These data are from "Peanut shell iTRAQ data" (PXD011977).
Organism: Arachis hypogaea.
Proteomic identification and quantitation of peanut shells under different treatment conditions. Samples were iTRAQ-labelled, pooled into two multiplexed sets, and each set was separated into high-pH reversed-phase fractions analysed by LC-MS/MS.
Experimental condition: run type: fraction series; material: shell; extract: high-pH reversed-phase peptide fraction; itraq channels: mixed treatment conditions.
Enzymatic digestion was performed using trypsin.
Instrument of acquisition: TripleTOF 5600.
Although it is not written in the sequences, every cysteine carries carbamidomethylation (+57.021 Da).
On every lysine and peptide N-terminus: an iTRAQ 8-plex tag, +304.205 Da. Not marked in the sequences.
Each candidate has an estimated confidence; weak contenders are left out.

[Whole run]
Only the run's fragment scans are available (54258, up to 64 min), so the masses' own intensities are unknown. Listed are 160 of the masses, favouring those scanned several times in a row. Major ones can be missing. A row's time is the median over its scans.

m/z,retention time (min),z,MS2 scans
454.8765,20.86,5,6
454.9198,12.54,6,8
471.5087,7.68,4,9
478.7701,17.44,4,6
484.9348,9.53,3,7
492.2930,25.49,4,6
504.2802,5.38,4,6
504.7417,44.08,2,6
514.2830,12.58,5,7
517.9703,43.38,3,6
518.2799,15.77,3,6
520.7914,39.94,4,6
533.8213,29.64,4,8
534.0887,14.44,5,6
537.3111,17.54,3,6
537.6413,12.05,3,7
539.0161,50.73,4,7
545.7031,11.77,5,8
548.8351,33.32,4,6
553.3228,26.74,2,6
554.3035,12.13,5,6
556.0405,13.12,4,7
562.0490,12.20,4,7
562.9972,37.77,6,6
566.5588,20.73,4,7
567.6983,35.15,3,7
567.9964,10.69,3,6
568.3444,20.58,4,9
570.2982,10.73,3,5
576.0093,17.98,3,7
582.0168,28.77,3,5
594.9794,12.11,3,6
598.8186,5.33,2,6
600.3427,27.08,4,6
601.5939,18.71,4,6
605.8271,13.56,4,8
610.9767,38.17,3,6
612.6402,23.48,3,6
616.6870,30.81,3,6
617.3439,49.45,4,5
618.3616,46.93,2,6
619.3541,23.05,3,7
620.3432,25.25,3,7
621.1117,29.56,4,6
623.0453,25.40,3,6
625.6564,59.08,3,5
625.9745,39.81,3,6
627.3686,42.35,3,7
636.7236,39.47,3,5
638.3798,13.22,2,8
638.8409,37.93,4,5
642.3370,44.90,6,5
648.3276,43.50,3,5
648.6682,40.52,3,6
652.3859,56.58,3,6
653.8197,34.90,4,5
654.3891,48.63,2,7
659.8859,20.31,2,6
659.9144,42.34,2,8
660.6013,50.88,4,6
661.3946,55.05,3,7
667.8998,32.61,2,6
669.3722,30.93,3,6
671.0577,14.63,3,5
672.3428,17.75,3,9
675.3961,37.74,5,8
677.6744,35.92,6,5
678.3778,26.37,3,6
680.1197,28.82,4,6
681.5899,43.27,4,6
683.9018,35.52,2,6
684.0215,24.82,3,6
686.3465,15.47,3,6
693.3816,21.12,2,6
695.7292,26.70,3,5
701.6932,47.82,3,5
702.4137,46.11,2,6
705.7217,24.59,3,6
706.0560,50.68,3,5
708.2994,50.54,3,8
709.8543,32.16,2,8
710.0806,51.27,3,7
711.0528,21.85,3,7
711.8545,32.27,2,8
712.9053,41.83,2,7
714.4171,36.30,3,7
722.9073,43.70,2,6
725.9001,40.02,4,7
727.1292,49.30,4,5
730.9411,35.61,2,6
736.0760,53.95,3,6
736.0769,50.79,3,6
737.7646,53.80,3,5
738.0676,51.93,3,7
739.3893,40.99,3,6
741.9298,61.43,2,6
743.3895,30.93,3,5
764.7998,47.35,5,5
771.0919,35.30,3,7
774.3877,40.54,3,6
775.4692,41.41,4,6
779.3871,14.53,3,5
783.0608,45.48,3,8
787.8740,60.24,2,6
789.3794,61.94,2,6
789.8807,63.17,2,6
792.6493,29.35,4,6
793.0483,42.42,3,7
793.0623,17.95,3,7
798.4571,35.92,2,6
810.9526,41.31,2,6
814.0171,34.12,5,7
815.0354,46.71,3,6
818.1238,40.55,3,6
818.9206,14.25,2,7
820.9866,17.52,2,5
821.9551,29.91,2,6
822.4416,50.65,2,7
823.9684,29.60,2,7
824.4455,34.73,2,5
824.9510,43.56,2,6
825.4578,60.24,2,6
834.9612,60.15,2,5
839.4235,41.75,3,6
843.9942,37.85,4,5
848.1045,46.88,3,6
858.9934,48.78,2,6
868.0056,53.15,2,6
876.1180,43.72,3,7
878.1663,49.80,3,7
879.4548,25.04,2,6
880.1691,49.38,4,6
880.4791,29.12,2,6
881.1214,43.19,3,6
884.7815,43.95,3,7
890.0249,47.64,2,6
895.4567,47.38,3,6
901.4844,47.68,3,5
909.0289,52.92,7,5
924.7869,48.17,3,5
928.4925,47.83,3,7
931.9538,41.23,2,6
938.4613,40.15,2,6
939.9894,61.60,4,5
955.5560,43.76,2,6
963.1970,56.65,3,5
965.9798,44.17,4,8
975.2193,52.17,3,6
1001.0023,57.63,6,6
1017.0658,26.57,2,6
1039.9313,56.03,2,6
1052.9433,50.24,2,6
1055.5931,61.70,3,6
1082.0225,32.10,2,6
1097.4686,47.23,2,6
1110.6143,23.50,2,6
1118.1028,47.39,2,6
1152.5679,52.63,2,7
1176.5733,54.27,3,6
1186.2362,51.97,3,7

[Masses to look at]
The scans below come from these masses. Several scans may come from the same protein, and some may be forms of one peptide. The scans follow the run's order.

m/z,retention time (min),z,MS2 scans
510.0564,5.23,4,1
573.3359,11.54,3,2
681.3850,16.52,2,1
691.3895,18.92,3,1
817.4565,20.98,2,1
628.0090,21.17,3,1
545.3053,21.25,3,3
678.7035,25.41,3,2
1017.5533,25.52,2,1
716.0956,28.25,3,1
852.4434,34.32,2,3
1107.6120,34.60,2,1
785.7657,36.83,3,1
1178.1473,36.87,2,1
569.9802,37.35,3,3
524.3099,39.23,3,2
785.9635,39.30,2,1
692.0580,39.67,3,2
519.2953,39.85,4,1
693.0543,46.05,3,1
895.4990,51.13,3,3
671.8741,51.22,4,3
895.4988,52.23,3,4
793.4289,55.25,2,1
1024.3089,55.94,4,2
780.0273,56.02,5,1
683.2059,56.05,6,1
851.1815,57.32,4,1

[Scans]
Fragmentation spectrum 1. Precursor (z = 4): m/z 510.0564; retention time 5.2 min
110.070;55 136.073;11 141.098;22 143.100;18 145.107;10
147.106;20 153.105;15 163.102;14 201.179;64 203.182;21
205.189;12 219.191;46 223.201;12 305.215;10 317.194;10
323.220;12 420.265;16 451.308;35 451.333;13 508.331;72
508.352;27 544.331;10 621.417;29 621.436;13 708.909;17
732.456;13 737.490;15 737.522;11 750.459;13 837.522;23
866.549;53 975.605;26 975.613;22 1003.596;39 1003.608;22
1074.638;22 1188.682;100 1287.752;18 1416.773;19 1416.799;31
Best hit: KEHANVELGK (confident, 99%)
Matched peaks:
y1: 451.308
y2: 508.331
y3: 621.417
y4: 750.459
b1: 737.522
b2: 866.549
b3: 1003.608
b4: 1074.638
b5: 1188.682
b6: 1287.752
b7: 1416.799
b7++: 708.909
y4-H2O: 732.456
a3: 975.613
imm(H): 110.070

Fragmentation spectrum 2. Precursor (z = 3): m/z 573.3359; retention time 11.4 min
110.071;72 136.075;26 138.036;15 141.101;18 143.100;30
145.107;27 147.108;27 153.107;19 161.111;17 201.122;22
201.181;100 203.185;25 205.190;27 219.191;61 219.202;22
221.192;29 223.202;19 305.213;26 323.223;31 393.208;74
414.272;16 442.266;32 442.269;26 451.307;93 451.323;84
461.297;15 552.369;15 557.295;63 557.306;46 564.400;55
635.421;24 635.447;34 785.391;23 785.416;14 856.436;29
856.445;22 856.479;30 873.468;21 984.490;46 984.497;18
Best hit: HDLDAQVALK (confident, 99%)
Matched peaks:
y1: 451.323
y2: 564.400
y3: 635.447
b1: 442.269
b2: 557.295
b4: 785.416
b4++: 393.208
b5: 856.445
b6: 984.497
a1: 414.272
imm(H): 110.071
intact tag: 305.213

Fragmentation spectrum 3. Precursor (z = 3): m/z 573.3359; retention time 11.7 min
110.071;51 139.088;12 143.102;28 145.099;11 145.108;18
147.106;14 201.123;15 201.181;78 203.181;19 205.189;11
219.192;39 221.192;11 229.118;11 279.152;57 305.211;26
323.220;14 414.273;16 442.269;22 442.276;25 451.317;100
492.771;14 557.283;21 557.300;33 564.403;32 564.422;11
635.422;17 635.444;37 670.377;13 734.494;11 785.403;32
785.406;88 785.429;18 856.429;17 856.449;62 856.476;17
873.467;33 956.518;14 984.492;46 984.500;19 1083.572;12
The same precursor as scan 2 and at about the same time. The peaks in common include scan 2's b1, b2, b4, b5, b6, y1, y2 and y3.
Best hit: HDLDAQVALK (confident, 99%)
Matched peaks:
y1: 451.317
y2: 564.403
y3: 635.444
y4: 734.494
b1: 442.269
b2: 557.300
b2++: 279.152
b3: 670.377
b4: 785.406
b5: 856.449
b6: 984.500
b7: 1083.572
a1: 414.273
int. DL-CO: 201.123
int. DL: 229.118
imm(H): 110.071
intact tag: 305.211

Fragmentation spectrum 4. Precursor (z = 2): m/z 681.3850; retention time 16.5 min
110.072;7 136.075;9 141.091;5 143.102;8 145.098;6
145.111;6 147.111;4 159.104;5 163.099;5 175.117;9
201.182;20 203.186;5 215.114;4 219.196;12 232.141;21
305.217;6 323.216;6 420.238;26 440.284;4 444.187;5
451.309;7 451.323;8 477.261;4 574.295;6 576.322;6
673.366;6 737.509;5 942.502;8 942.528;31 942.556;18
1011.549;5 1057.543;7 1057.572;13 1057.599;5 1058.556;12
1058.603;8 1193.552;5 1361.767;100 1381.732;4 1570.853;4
Best hit: N[Deamidated]GVLVLGGDGR (confident, 99%)
Matched peaks:
y1: 175.117
y2: 232.141
y6: 574.295
y7: 673.366
y10: 942.528
b1: 420.238
b2: 477.261
b3: 576.322
y2-NH3: 215.114
y5-NH3: 444.187
parent: 1361.767

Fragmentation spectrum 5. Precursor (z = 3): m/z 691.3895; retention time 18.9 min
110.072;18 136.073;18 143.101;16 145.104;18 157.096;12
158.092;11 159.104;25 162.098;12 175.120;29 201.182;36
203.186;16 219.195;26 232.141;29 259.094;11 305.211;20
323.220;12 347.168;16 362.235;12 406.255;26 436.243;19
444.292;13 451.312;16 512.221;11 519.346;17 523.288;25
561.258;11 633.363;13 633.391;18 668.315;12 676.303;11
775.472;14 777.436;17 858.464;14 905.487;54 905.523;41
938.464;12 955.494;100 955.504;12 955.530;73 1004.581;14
Best hit: TLNSGQVIPGYGHGVLR (confident, 99%)
Matched peaks:
y1: 175.120
y4: 444.292
y8: 858.464
y9: 955.504
b1: 406.255
b2: 519.346
b3: 633.391
b5: 777.436
b6: 905.487
b7: 1004.581
y1-NH3: 158.092
imm(H): 110.072
imm(Y): 136.073
intact tag: 305.211

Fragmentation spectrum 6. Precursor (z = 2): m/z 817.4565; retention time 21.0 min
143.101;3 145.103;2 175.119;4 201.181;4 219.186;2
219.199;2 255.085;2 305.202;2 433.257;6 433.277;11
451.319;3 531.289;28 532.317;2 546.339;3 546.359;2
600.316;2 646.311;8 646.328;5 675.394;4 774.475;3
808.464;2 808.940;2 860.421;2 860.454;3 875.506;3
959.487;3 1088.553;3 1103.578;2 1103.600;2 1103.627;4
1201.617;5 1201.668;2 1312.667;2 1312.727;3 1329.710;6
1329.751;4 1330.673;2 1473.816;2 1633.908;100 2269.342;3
Best hit: QLEVTIN[Deamidated]GIGER (confident, 99%)
Matched peaks:
y1: 175.119
y5: 531.289
y6: 646.311
y8: 860.454
y10: 1088.553
b1: 433.277
b2: 546.359
b3: 675.394
b4: 774.475
b5: 875.506
b7: 1103.627
b10-H2O: 1312.727
parent-H2O++: 808.464
parent-NH3++: 808.940
parent: 1633.908

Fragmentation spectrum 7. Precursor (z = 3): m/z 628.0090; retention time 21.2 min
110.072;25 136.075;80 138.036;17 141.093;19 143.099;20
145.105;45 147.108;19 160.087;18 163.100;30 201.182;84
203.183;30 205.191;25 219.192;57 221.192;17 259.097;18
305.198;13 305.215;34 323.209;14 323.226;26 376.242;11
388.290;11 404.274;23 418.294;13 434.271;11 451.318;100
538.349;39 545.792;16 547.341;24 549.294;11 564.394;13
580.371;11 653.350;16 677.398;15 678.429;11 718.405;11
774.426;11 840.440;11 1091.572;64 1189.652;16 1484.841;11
Best hit: none found

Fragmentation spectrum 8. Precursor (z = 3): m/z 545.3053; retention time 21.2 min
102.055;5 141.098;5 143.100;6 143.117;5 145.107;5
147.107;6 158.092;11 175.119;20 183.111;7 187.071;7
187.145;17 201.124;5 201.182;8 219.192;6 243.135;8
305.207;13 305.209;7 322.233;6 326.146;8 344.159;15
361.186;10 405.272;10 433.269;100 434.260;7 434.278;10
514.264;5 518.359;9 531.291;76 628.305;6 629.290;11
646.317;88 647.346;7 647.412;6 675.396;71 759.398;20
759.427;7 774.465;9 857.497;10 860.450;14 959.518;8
Same neutral mass as scan 6, in a different charge state and at about the same time. Shared peaks include that scan's b1, b3, b4, y1, y5, y6 and y8.
Best hit: QLEVTIN[Deamidated]GIGER (confident, 99%)
Matched peaks:
y1: 175.119
y3: 361.186
y5: 531.291
y6: 646.317
y7: 759.398
y8: 860.450
y9: 959.518
b1: 433.269
b3: 675.396
b4: 774.465
y1-NH3: 158.092
y3-NH3: 344.159
y5-NH3: 514.264
y6-H2O: 628.305
y6-NH3: 629.290
b5-H2O: 857.497
a1: 405.272
a2: 518.359
a3: 647.412
int. VT-H2O: 183.111
int. GE: 187.071
int. VT: 201.124
int. LE: 243.135
imm(E): 102.055

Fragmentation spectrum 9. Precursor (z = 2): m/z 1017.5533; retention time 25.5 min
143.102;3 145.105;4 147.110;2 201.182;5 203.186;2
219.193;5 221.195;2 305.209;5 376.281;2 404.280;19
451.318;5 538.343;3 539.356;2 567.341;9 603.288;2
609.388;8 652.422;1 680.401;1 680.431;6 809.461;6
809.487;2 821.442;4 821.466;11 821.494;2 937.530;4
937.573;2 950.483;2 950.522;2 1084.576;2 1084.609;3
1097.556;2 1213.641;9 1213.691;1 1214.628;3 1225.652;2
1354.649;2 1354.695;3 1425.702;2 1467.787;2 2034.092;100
Best hit: VYIEQFEPDASK (confident, 99%)
Matched peaks:
y1: 451.318
y2: 538.343
y3: 609.388
y5: 821.466
y6: 950.522
y7: 1097.556
y8: 1225.652
y9: 1354.695
y10: 1467.787
b1: 404.280
b2: 567.341
b3: 680.431
b4: 809.461
b5: 937.530
b6: 1084.609
b7: 1213.641
b9: 1425.702
a1: 376.281
a2: 539.356
a3: 652.422
parent: 2034.092

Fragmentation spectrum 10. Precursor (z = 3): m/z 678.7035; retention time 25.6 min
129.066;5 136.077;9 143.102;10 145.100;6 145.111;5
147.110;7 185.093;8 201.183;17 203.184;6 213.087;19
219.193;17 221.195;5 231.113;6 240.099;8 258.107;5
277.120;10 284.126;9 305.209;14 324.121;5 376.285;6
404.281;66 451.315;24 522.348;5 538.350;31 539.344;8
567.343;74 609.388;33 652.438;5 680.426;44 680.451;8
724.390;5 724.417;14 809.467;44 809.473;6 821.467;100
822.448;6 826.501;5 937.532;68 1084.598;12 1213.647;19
The same neutral mass as scan 9, at another charge and at about the same time. Shared peaks include that scan's b4, b5, b6, b7, y1, y2, y3 and y5.
Best hit: VYIEQFEPDASK (confident, 99%)
Matched peaks:
y1: 451.315
y2: 538.350
y3: 609.388
y4: 724.417
y5: 821.467
b1: 404.281
b2: 567.343
b3: 680.426
b4: 809.473
b5: 937.532
b6: 1084.598
b7: 1213.647
a1: 376.285
a2: 539.344
a3: 652.438
int. PD-CO: 185.093
int. PD: 213.087
int. EQ-H2O: 240.099
int. EQ: 258.107
int. FE: 277.120
int. PDA: 284.126
imm(Y): 136.077

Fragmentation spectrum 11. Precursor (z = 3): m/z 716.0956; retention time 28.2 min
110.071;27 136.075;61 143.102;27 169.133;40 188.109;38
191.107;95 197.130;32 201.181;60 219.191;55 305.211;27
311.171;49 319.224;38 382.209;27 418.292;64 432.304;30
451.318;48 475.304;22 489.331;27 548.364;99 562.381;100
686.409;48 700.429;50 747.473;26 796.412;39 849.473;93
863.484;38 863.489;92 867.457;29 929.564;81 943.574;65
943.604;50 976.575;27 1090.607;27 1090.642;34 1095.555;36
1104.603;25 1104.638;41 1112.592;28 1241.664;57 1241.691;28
Best hit: none found

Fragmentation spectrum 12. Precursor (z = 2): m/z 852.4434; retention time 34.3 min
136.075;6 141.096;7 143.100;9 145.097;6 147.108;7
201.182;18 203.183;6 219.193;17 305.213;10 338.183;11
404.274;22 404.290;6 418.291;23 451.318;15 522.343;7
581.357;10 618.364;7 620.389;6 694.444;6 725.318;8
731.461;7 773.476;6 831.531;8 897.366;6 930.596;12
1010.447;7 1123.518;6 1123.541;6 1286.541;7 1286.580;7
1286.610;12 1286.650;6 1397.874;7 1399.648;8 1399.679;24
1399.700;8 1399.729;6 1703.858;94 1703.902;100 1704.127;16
Best hit: LYLIGDEEEYR (confident, 99%)
Matched peaks:
y2: 338.183
y5: 725.318
y7: 897.366
y8: 1010.447
y9: 1123.518
y10: 1286.580
b1: 418.291
b2: 581.357
b3: 694.444
imm(Y): 136.075
intact tag: 305.213

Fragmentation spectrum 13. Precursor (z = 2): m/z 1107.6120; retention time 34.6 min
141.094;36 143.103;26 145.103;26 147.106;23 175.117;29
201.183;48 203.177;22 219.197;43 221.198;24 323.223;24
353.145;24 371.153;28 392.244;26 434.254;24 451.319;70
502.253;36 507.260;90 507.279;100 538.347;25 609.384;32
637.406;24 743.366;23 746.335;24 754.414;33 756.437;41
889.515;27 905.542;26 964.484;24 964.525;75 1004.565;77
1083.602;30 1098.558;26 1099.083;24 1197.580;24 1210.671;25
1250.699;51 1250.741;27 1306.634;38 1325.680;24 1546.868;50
Best hit: SN[Deamidated]GLIVDFVPEEASK (confident, 98%)
Matched peaks:
y1: 451.319
y2: 538.347
y3: 609.384
y6: 964.525
y8: 1210.671
y9: 1325.680
b1: 392.244
b2: 507.279
b6: 889.515
b7: 1004.565
b9: 1250.699
parent-NH3++: 1099.083

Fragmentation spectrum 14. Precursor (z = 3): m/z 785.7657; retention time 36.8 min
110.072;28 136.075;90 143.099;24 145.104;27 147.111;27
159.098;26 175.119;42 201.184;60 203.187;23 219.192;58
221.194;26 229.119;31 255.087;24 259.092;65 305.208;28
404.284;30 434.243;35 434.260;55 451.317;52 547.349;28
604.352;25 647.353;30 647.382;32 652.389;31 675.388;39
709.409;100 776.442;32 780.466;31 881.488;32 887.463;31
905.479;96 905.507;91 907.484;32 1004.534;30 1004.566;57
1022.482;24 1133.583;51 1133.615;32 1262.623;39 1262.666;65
Best hit: ELGATEVEEVLTAGGGSK (confident, 99%)
Matched peaks:
y1: 451.317
y4: 652.389
y5: 709.409
y6: 780.466
y7: 881.488
b1: 434.260
b2: 547.349
b3: 604.352
b4: 675.388
b5: 776.442
b6: 905.479
b7: 1004.566
b8: 1133.615
b9: 1262.623
b6-H2O: 887.463
int. EV: 229.119
int. EE: 259.092
intact tag: 305.208

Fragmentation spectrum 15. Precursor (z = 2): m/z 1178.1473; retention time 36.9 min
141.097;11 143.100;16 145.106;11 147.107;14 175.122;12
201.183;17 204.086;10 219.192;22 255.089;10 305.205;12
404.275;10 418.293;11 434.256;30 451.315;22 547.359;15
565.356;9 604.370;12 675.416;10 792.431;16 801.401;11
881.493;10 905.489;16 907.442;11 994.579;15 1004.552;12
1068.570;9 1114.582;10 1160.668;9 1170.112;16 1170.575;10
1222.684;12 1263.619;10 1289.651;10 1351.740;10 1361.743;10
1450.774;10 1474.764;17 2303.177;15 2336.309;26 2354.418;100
Same neutral mass as scan 14, at another charge and at about the same time. Shared peaks include that scan's b1, b6, b7, y1 and y7.
Best hit: ELGATEVEEVLTAGGGSK (probable, 90%)
Matched peaks:
y1: 451.315
y7: 881.493
y8: 994.579
y10: 1222.684
y11: 1351.740
b1: 434.256
b3: 604.370
b6: 905.489
b7: 1004.552

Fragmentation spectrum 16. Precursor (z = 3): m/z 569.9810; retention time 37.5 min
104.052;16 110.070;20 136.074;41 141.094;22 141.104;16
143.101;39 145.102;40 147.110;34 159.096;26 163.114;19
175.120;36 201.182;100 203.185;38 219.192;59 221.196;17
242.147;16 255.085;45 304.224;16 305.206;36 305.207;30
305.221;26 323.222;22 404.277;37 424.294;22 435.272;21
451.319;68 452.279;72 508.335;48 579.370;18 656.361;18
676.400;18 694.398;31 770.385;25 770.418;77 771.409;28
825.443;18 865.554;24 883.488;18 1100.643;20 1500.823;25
Best hit: FFGNLMDAGK (confident, 99%)
Matched peaks:
y1: 451.319
y2: 508.335
y3: 579.370
y4: 694.398
y5: 825.443
b1: 452.279
b3: 656.361
b4: 770.418
b5: 883.488
y4-H2O: 676.400
imm(M): 104.052
intact tag: 305.207

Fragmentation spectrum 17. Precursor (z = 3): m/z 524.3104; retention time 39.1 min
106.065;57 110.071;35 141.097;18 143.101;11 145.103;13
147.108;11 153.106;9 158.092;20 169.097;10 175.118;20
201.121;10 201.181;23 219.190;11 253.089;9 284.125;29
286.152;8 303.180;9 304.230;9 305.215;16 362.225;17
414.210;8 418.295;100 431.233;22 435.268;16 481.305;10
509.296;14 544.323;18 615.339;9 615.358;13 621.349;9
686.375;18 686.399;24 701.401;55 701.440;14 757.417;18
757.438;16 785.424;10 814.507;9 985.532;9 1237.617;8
Best hit: LPADLAAAIQAGR (confident, 99%)
Matched peaks:
y1: 175.118
y3: 303.180
y4: 431.233
y5: 544.323
y6: 615.358
y7: 686.399
y8: 757.438
y10: 985.532
b1: 418.295
b4: 701.401
b5: 814.507
y1-NH3: 158.092
y3-NH3: 286.152
y4-NH3: 414.210
int. PA: 169.097
int. PAD: 284.125
intact tag: 305.215

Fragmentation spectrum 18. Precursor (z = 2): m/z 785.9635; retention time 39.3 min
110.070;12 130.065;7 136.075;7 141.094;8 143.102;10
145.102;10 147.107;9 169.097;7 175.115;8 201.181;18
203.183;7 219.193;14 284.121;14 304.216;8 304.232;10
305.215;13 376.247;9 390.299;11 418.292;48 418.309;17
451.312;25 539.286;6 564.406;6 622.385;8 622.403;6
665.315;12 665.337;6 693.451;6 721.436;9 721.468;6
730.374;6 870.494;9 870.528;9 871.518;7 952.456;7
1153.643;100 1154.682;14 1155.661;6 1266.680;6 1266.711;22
Best hit: LPADLAAAIQAGR (possible, 60%)
Matched peaks:
y9: 870.528
y12: 1153.643
b1: 418.292
a1: 390.299
int. PADLAA: 539.286
intact tag: 305.215

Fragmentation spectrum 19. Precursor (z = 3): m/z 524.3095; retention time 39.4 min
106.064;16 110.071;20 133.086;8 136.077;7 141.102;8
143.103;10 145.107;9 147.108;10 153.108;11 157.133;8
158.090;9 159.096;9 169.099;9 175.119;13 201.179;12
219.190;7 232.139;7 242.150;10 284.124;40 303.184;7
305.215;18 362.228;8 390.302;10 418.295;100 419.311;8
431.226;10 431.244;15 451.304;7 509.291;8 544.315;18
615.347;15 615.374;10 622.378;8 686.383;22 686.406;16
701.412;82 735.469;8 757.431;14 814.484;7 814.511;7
The same precursor as scan 17 and at about the same time. Shared peaks include scan 17's b1, b4, y1, y4, y5, y6 and y8.
Best hit: LPADLAAAIQAGR (confident, 99%)
Matched peaks:
y1: 175.119
y2: 232.139
y4: 431.244
y5: 544.315
y6: 615.347
y7: 686.383
y8: 757.431
b1: 418.295
b4: 701.412
b5: 814.484
y1-NH3: 158.090
a1: 390.302
int. IQ: 242.150
int. PAD: 284.124

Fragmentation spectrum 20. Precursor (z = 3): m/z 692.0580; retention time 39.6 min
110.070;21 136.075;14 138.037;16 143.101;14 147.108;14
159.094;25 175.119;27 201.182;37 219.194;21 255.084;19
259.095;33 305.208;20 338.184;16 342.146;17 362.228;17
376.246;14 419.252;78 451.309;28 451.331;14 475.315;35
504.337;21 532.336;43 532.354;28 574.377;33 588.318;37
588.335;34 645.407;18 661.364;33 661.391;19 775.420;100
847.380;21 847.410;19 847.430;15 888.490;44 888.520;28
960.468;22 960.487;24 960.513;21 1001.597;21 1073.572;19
Best hit: NIENILILSGDHLYR (confident, 99%)
Matched peaks:
y1: 175.119
y2: 338.184
y4: 588.318
y7: 847.410
y8: 960.487
y9: 1073.572
b1: 419.252
b2: 532.336
b3: 661.391
b4: 775.420
b5: 888.520
b6: 1001.597
a2: 504.337
imm(H): 110.070
imm(Y): 136.075

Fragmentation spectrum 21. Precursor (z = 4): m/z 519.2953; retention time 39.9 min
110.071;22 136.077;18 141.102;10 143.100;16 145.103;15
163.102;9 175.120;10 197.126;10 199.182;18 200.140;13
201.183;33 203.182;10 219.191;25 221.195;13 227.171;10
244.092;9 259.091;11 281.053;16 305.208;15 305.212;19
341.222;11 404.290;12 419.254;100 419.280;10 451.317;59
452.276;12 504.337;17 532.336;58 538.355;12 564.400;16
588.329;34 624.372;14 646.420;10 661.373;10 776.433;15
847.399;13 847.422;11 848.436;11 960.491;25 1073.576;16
Same neutral mass as scan 20, at another charge and at about the same time. Recurring here: that scan's b1, b2, y1, y4, y7, y8 and y9.
Best hit: NIENILILSGDHLYR (confident, 99%)
Matched peaks:
y1: 175.120
y4: 588.329
y7: 847.399
y8: 960.491
y9: 1073.576
b1: 419.254
b2: 532.336
b3: 661.373
a2: 504.337
int. EN: 244.092
imm(H): 110.071
imm(Y): 136.077
intact tag: 305.212

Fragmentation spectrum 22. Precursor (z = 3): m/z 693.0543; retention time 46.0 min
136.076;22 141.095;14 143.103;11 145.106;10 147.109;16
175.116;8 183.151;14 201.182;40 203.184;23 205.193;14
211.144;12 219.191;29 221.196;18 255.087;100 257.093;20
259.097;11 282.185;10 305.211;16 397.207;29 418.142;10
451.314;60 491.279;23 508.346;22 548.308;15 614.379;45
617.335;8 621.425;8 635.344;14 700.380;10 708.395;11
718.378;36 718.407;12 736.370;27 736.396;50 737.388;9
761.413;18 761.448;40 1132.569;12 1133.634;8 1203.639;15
Best hit: WGSTPLADAIFYK (confident, 99%)
Matched peaks:
y1: 451.314
y2: 614.379
y3: 761.448
b2: 548.308
b3: 635.344
b4: 736.396
b9: 1203.639
b3-H2O: 617.335
b4-H2O: 718.378
a4: 708.395
int. PLAD: 397.207
imm(Y): 136.076
intact tag: 305.211

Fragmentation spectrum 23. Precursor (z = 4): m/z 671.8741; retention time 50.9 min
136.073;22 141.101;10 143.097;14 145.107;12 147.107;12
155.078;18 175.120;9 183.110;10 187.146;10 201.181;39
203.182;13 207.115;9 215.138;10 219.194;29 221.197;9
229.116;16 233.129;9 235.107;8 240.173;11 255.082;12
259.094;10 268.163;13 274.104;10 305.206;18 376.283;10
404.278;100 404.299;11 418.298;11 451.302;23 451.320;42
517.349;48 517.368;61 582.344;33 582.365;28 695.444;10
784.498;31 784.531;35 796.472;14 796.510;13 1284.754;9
Best hit: VLPGLLGGSADLASSN[Deamidated]MTLMK (likely, 70%); alternatively VLPGLLGGSADLASSNMTLMK at M+1 (unlikely, 20%)
Matched peaks (first sequence):
y1: 451.320
y2: 582.365
y3: 695.444
y4: 796.510
b1: 404.278
b2: 517.368
b5: 784.531
b11: 1284.754
a1: 376.283
int. SAD: 274.104

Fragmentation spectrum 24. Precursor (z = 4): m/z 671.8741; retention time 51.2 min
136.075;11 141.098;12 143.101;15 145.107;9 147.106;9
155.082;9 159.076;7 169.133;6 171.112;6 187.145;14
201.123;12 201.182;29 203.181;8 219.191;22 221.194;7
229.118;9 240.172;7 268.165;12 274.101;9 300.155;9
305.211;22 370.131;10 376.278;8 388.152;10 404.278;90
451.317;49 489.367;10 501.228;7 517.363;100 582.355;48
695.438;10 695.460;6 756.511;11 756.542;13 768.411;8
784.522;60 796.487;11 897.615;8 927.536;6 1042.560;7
Best hit: VLPGLLGGSADLASSN[Deamidated]MTLMK (probable, 85%); alternatively VLPGLLGGSADLASSNMTLMK at M+1 (unlikely, 5%)
Matched peaks (first sequence):
y1: 451.317
y2: 582.355
y3: 695.438
y4: 796.487
y5: 927.536
y6: 1042.560
b1: 404.278
b2: 517.363
b5: 784.522
b6: 897.615
a2: 489.367
int. PG: 155.082
int. SA: 159.076
int. GL: 171.112
int. DL-CO: 201.123
int. DL: 229.118
int. LPG: 268.165
int. SAD: 274.101
int. ADL: 300.155
intact tag: 305.211

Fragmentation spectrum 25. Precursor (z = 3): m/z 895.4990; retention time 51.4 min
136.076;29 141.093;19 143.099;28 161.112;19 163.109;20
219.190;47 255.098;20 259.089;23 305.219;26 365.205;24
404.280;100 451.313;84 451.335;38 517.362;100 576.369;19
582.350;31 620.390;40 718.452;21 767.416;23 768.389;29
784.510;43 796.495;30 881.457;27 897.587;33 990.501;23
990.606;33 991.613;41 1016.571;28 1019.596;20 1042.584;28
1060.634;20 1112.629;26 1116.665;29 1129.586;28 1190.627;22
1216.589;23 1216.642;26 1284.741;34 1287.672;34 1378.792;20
Same neutral mass as scan 24, in a different charge state and at about the same time. Shared peaks include that scan's b1, b2, b5, y1, y2 and y4.
Best hit: VLPGLLGGSADLASSN[Deamidated]MTLMK (probable, 90%)
Matched peaks:
y1: 451.313
y2: 582.350
y4: 796.495
y7: 1129.586
y8: 1216.642
y9: 1287.672
b1: 404.280
b2: 517.362
b5: 784.510
b11: 1284.741

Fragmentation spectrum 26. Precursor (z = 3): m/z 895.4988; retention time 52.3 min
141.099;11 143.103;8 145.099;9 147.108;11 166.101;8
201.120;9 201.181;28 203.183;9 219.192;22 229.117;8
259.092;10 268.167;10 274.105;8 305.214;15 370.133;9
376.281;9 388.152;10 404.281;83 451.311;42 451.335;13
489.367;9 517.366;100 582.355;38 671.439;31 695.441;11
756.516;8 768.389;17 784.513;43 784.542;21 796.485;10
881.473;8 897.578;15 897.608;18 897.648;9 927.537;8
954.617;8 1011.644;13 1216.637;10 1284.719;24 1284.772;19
Same precursor as scan 25. The peaks in common include that scan's b1, b2, b5, y1, y2, y4 and y8.
Best hit: VLPGLLGGSADLASSN[Deamidated]MTLMK (likely, 80%); alternatively VLPGLLGGSADLASSNMTLMK at M+1 (unlikely, 10%)
Matched peaks (first sequence):
y1: 451.311
y2: 582.355
y3: 695.441
y4: 796.485
y5: 927.537
y8: 1216.637
b1: 404.281
b2: 517.366
b4: 671.439
b5: 784.513
b6: 897.608
b7: 954.617
b8: 1011.644
a1: 376.281
a2: 489.367
int. DL: 229.117
int. LPG: 268.167
int. SAD: 274.105
intact tag: 305.214

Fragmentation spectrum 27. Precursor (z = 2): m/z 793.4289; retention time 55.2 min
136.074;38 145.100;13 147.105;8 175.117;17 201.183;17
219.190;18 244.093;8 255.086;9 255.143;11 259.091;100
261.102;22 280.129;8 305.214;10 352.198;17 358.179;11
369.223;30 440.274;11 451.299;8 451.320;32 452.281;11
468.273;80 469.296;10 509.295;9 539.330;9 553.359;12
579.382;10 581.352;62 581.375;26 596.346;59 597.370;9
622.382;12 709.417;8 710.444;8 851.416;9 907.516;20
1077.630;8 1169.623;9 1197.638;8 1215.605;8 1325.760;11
Best hit: FGIIGDLGQTFN (likely, 80%)
Matched peaks:
y2: 280.129
b1: 452.281
b2: 509.295
b3: 622.382
b6: 907.516
b8: 1077.630
intact tag: 305.214

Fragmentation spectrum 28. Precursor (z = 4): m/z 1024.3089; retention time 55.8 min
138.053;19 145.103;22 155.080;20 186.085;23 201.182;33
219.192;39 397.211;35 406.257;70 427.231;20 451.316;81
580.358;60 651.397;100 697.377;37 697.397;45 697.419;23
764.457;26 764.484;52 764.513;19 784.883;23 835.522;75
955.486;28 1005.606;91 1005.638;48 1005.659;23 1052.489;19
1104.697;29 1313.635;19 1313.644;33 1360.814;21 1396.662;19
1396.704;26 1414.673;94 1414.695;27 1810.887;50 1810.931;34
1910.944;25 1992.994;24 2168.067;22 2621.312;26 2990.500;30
Best hit: TPGHPENFETPGIEVTTGPLGQGIANAVGLALAEK (probable, 90%)
Matched peaks:
y1: 451.316
y2: 580.358
y3: 651.397
y4: 764.484
y5: 835.522
y7: 1005.638
y8: 1104.697
y11: 1360.814
b1: 406.257
b4: 697.397
b9: 1313.644
b10: 1414.695
b12++: 784.883
b14: 1810.887
b15++: 955.486
b23: 2621.312
b27: 2990.500
b10-H2O: 1396.662
b16-H2O: 1992.994
int. PG: 155.080
int. PGIE: 397.211

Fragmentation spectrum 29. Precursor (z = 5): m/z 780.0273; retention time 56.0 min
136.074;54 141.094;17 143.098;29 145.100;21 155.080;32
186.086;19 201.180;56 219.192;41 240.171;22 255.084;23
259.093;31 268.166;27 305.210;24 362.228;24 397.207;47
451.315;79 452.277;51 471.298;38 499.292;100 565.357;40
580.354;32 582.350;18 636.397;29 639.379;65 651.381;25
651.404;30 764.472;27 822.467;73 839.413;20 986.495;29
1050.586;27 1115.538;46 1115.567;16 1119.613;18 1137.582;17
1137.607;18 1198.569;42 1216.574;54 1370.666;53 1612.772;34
Against scan 28, this peptide measures about 198.11 Da lighter. The peaks in common include scan 28's y1, y2, y3 and y4. Moved by the same mass: that scan's b4 to 499.292 (b2 here), b9 to 1115.538 (b7 here), b10 to 1216.574 (b8 here), b14 to 1612.772 (b12 here).
Best hit: GHPENFETPGIEVTTGPLGQGIANAVGLALAEK (probable, 90%)
Matched peaks:
y1: 451.315
y2: 580.354
y3: 651.404
y4: 764.472
b1: 362.228
b2: 499.292
b5: 839.413
b6: 986.495
b7: 1115.538
b8: 1216.574
b10: 1370.666
b12: 1612.772
y10-H2O++: 636.397
b8-H2O: 1198.569
a2: 471.298
int. PG: 155.080
int. GQ: 186.086
int. PGI: 268.166
int. PGIE: 397.207
intact tag: 305.210

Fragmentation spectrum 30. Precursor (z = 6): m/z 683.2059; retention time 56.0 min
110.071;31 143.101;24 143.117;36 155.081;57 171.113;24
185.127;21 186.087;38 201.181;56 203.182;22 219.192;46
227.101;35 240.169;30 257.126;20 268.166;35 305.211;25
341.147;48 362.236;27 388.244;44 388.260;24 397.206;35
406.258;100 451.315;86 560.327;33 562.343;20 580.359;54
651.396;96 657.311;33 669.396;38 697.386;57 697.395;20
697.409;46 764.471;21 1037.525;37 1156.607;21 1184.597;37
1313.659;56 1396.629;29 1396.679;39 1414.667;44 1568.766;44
The same neutral mass as scan 28, at another charge and at about the same time. Recurring here: scan 28's b1, b4, b9, b10, y1, y2, y3 and y4.
Best hit: TPGHPENFETPGIEVTTGPLGQGIANAVGLALAEK (probable, 90%)
Matched peaks:
y1: 451.315
y2: 580.359
y3: 651.396
y4: 764.471
b1: 406.258
b3: 560.327
b4: 697.395
b7: 1037.525
b8: 1184.597
b9: 1313.659
b10: 1414.667
b12: 1568.766
y2-H2O: 562.343
b10-H2O: 1396.679
a4: 669.396
a8: 1156.607
int. GI-CO: 143.117
int. PG: 155.081
int. GI: 171.113
int. IA: 185.127
int. GQ: 186.087
int. PE: 227.101
int. PGI: 268.166
int. PEN: 341.147
int. PGIE: 397.206
imm(H): 110.071
intact tag: 305.211

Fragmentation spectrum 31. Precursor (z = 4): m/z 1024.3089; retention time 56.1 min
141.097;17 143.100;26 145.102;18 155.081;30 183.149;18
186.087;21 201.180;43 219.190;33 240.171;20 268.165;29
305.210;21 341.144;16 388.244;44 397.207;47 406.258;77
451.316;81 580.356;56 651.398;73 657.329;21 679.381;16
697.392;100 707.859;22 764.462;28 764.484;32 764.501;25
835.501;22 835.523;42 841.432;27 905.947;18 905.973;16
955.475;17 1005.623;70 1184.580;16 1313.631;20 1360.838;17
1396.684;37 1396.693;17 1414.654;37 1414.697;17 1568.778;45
Same precursor as scan 28 and at about the same time. The peaks in common include scan 28's b10, b15++, y1, y2, y3, y4, y5 and y7.
Best hit: TPGHPENFETPGIEVTTGPLGQGIANAVGLALAEK (probable, 90%)
Matched peaks:
y1: 451.316
y2: 580.356
y3: 651.398
y4: 764.484
y5: 835.523
y7: 1005.623
b1: 406.258
b4: 697.392
b8: 1184.580
b9: 1313.631
b9++: 657.329
b10: 1414.697
b10++: 707.859
b12: 1568.778
b13++: 841.432
b14++: 905.947
b15++: 955.475
b4-H2O: 679.381
b10-H2O: 1396.684
int. PG: 155.081
int. GQ: 186.087
int. PGI: 268.165
int. PEN: 341.144
int. PGIE: 397.207
intact tag: 305.210

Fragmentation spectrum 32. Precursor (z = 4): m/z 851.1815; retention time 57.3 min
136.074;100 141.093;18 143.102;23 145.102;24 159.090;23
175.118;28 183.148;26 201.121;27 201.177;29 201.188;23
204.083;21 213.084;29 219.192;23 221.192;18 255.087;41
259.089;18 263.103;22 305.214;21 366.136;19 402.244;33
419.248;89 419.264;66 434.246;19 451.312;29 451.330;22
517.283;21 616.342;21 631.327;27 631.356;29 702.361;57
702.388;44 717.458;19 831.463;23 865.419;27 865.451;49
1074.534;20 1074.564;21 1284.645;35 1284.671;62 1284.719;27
Best hit: NPDAYLSYDLFDANLTPLGWSQVDNLR (probable, 90%)
Matched peaks:
y1: 175.118
y3: 402.244
y4: 517.283
y5: 616.342
y9: 1074.534
y11: 1284.671
b1: 419.248
b3: 631.327
b4: 702.361
b5: 865.451
int. LS: 201.121
int. FD: 263.103
imm(Y): 136.074
imm(W): 159.090
intact tag: 305.214

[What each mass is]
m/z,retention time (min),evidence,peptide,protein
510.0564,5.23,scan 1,KEHANVELGK,Citrate synthase (A0A444Y174)
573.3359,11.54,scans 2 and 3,HDLDAQVALK,"phosphoglucomutase (alpha-D-glucose-1,6-bisphosphate-dependent) (A0A6B9VF09)"
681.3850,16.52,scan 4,N[Deamidated]GVLVLGGDGR,"phosphoglucomutase (alpha-D-glucose-1,6-bisphosphate-dependent) (A0A6B9VF09)"
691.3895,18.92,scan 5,TLNSGQVIPGYGHGVLR,Citrate synthase (A0A444Y174)
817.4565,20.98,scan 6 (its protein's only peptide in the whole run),QLEVTIN[Deamidated]GIGER,2-isopropylmalate synthase (A0A444XTV0) (rests on one peptide)
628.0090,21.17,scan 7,unknown,-
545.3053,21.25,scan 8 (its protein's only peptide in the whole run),QLEVTIN[Deamidated]GIGER,2-isopropylmalate synthase (A0A444XTV0) (rests on one peptide)
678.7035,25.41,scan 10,VYIEQFEPDASK,"phosphoglucomutase (alpha-D-glucose-1,6-bisphosphate-dependent) (A0A6B9VF09)"
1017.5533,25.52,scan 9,VYIEQFEPDASK,"phosphoglucomutase (alpha-D-glucose-1,6-bisphosphate-dependent) (A0A6B9VF09)"
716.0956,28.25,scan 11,unknown,-
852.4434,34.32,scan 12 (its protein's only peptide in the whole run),LYLIGDEEEYR,Import inner membrane translocase subunit (A0A445B616) (rests on one peptide)
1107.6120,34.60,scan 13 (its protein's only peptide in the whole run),SN[Deamidated]GLIVDFVPEEASK,C3HC-type domain-containing protein (A0A444Y2A5) (rests on one peptide)
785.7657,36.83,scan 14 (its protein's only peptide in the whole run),ELGATEVEEVLTAGGGSK,D-ribulose kinase (A0A445A8G4) (rests on one peptide)
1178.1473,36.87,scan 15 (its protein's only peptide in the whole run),ELGATEVEEVLTAGGGSK,D-ribulose kinase (A0A445A8G4) (rests on one peptide)
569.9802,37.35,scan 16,FFGNLMDAGK,"phosphoglucomutase (alpha-D-glucose-1,6-bisphosphate-dependent) (A0A6B9VF09)"
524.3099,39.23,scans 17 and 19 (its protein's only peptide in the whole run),LPADLAAAIQAGR,Protein RETICULATA-RELATED 4 (A0A445E1Y8) (rests on one peptide)
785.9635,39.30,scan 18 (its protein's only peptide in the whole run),LPADLAAAIQAGR (uncertain),"Protein RETICULATA-RELATED 4 (A0A445E1Y8), if the peptide is right (rests on one peptide)"
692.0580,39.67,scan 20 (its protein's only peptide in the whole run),NIENILILSGDHLYR,Glucose-1-phosphate adenylyltransferase (A0A445CBZ6) (rests on one peptide)
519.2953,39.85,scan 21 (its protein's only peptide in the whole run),NIENILILSGDHLYR,Glucose-1-phosphate adenylyltransferase (A0A445CBZ6) (rests on one peptide)
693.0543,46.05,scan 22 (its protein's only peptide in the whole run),WGSTPLADAIFYK,Protein kinase domain-containing protein (A0A444WWY7) (rests on one peptide)
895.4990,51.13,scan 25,VLPGLLGGSADLASSN[Deamidated]MTLMK,transketolase (A0A445EA33)
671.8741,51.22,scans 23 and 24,VLPGLLGGSADLASSN[Deamidated]MTLMK,transketolase (A0A445EA33)
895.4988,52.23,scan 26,VLPGLLGGSADLASSN[Deamidated]MTLMK (uncertain),transketolase (A0A445EA33)
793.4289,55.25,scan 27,FGIIGDLGQTFN (uncertain),"Purple acid phosphatase (A0A445EMV2), if the peptide is right"
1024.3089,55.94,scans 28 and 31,TPGHPENFETPGIEVTTGPLGQGIANAVGLALAEK,transketolase (A0A445EA33)
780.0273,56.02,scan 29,GHPENFETPGIEVTTGPLGQGIANAVGLALAEK,transketolase (A0A445EA33)
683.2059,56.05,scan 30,TPGHPENFETPGIEVTTGPLGQGIANAVGLALAEK,transketolase (A0A445EA33)
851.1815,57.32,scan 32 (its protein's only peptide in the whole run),NPDAYLSYDLFDANLTPLGWSQVDNLR,Phosphoglycerate mutase-like protein (A0A445C914) (rests on one peptide)

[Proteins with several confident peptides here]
- Scans 1 and 5: 2 peptides of Citrate synthase (Ahy_B08g090967, A0A444Y174). These scans cover residues 60-69 and 342-358 of its 470 residues.
- Scans 2, 3, 4, 9, 10 and 16: 4 peptides of phosphoglucomutase (alpha-D-glucose-1,6-bisphosphate-dependent) (DS421_19g675230, A0A6B9VF09). These scans cover residues 123-133, 423-432 and 582-603 of its 628 residues.
- Scans 23, 24, 25, 26, 28, 29, 30 and 31: 3 peptides of transketolase (Ahy_A02g006335, A0A445EA33). These scans cover residues 172-206 and 444-464 of its 738 residues.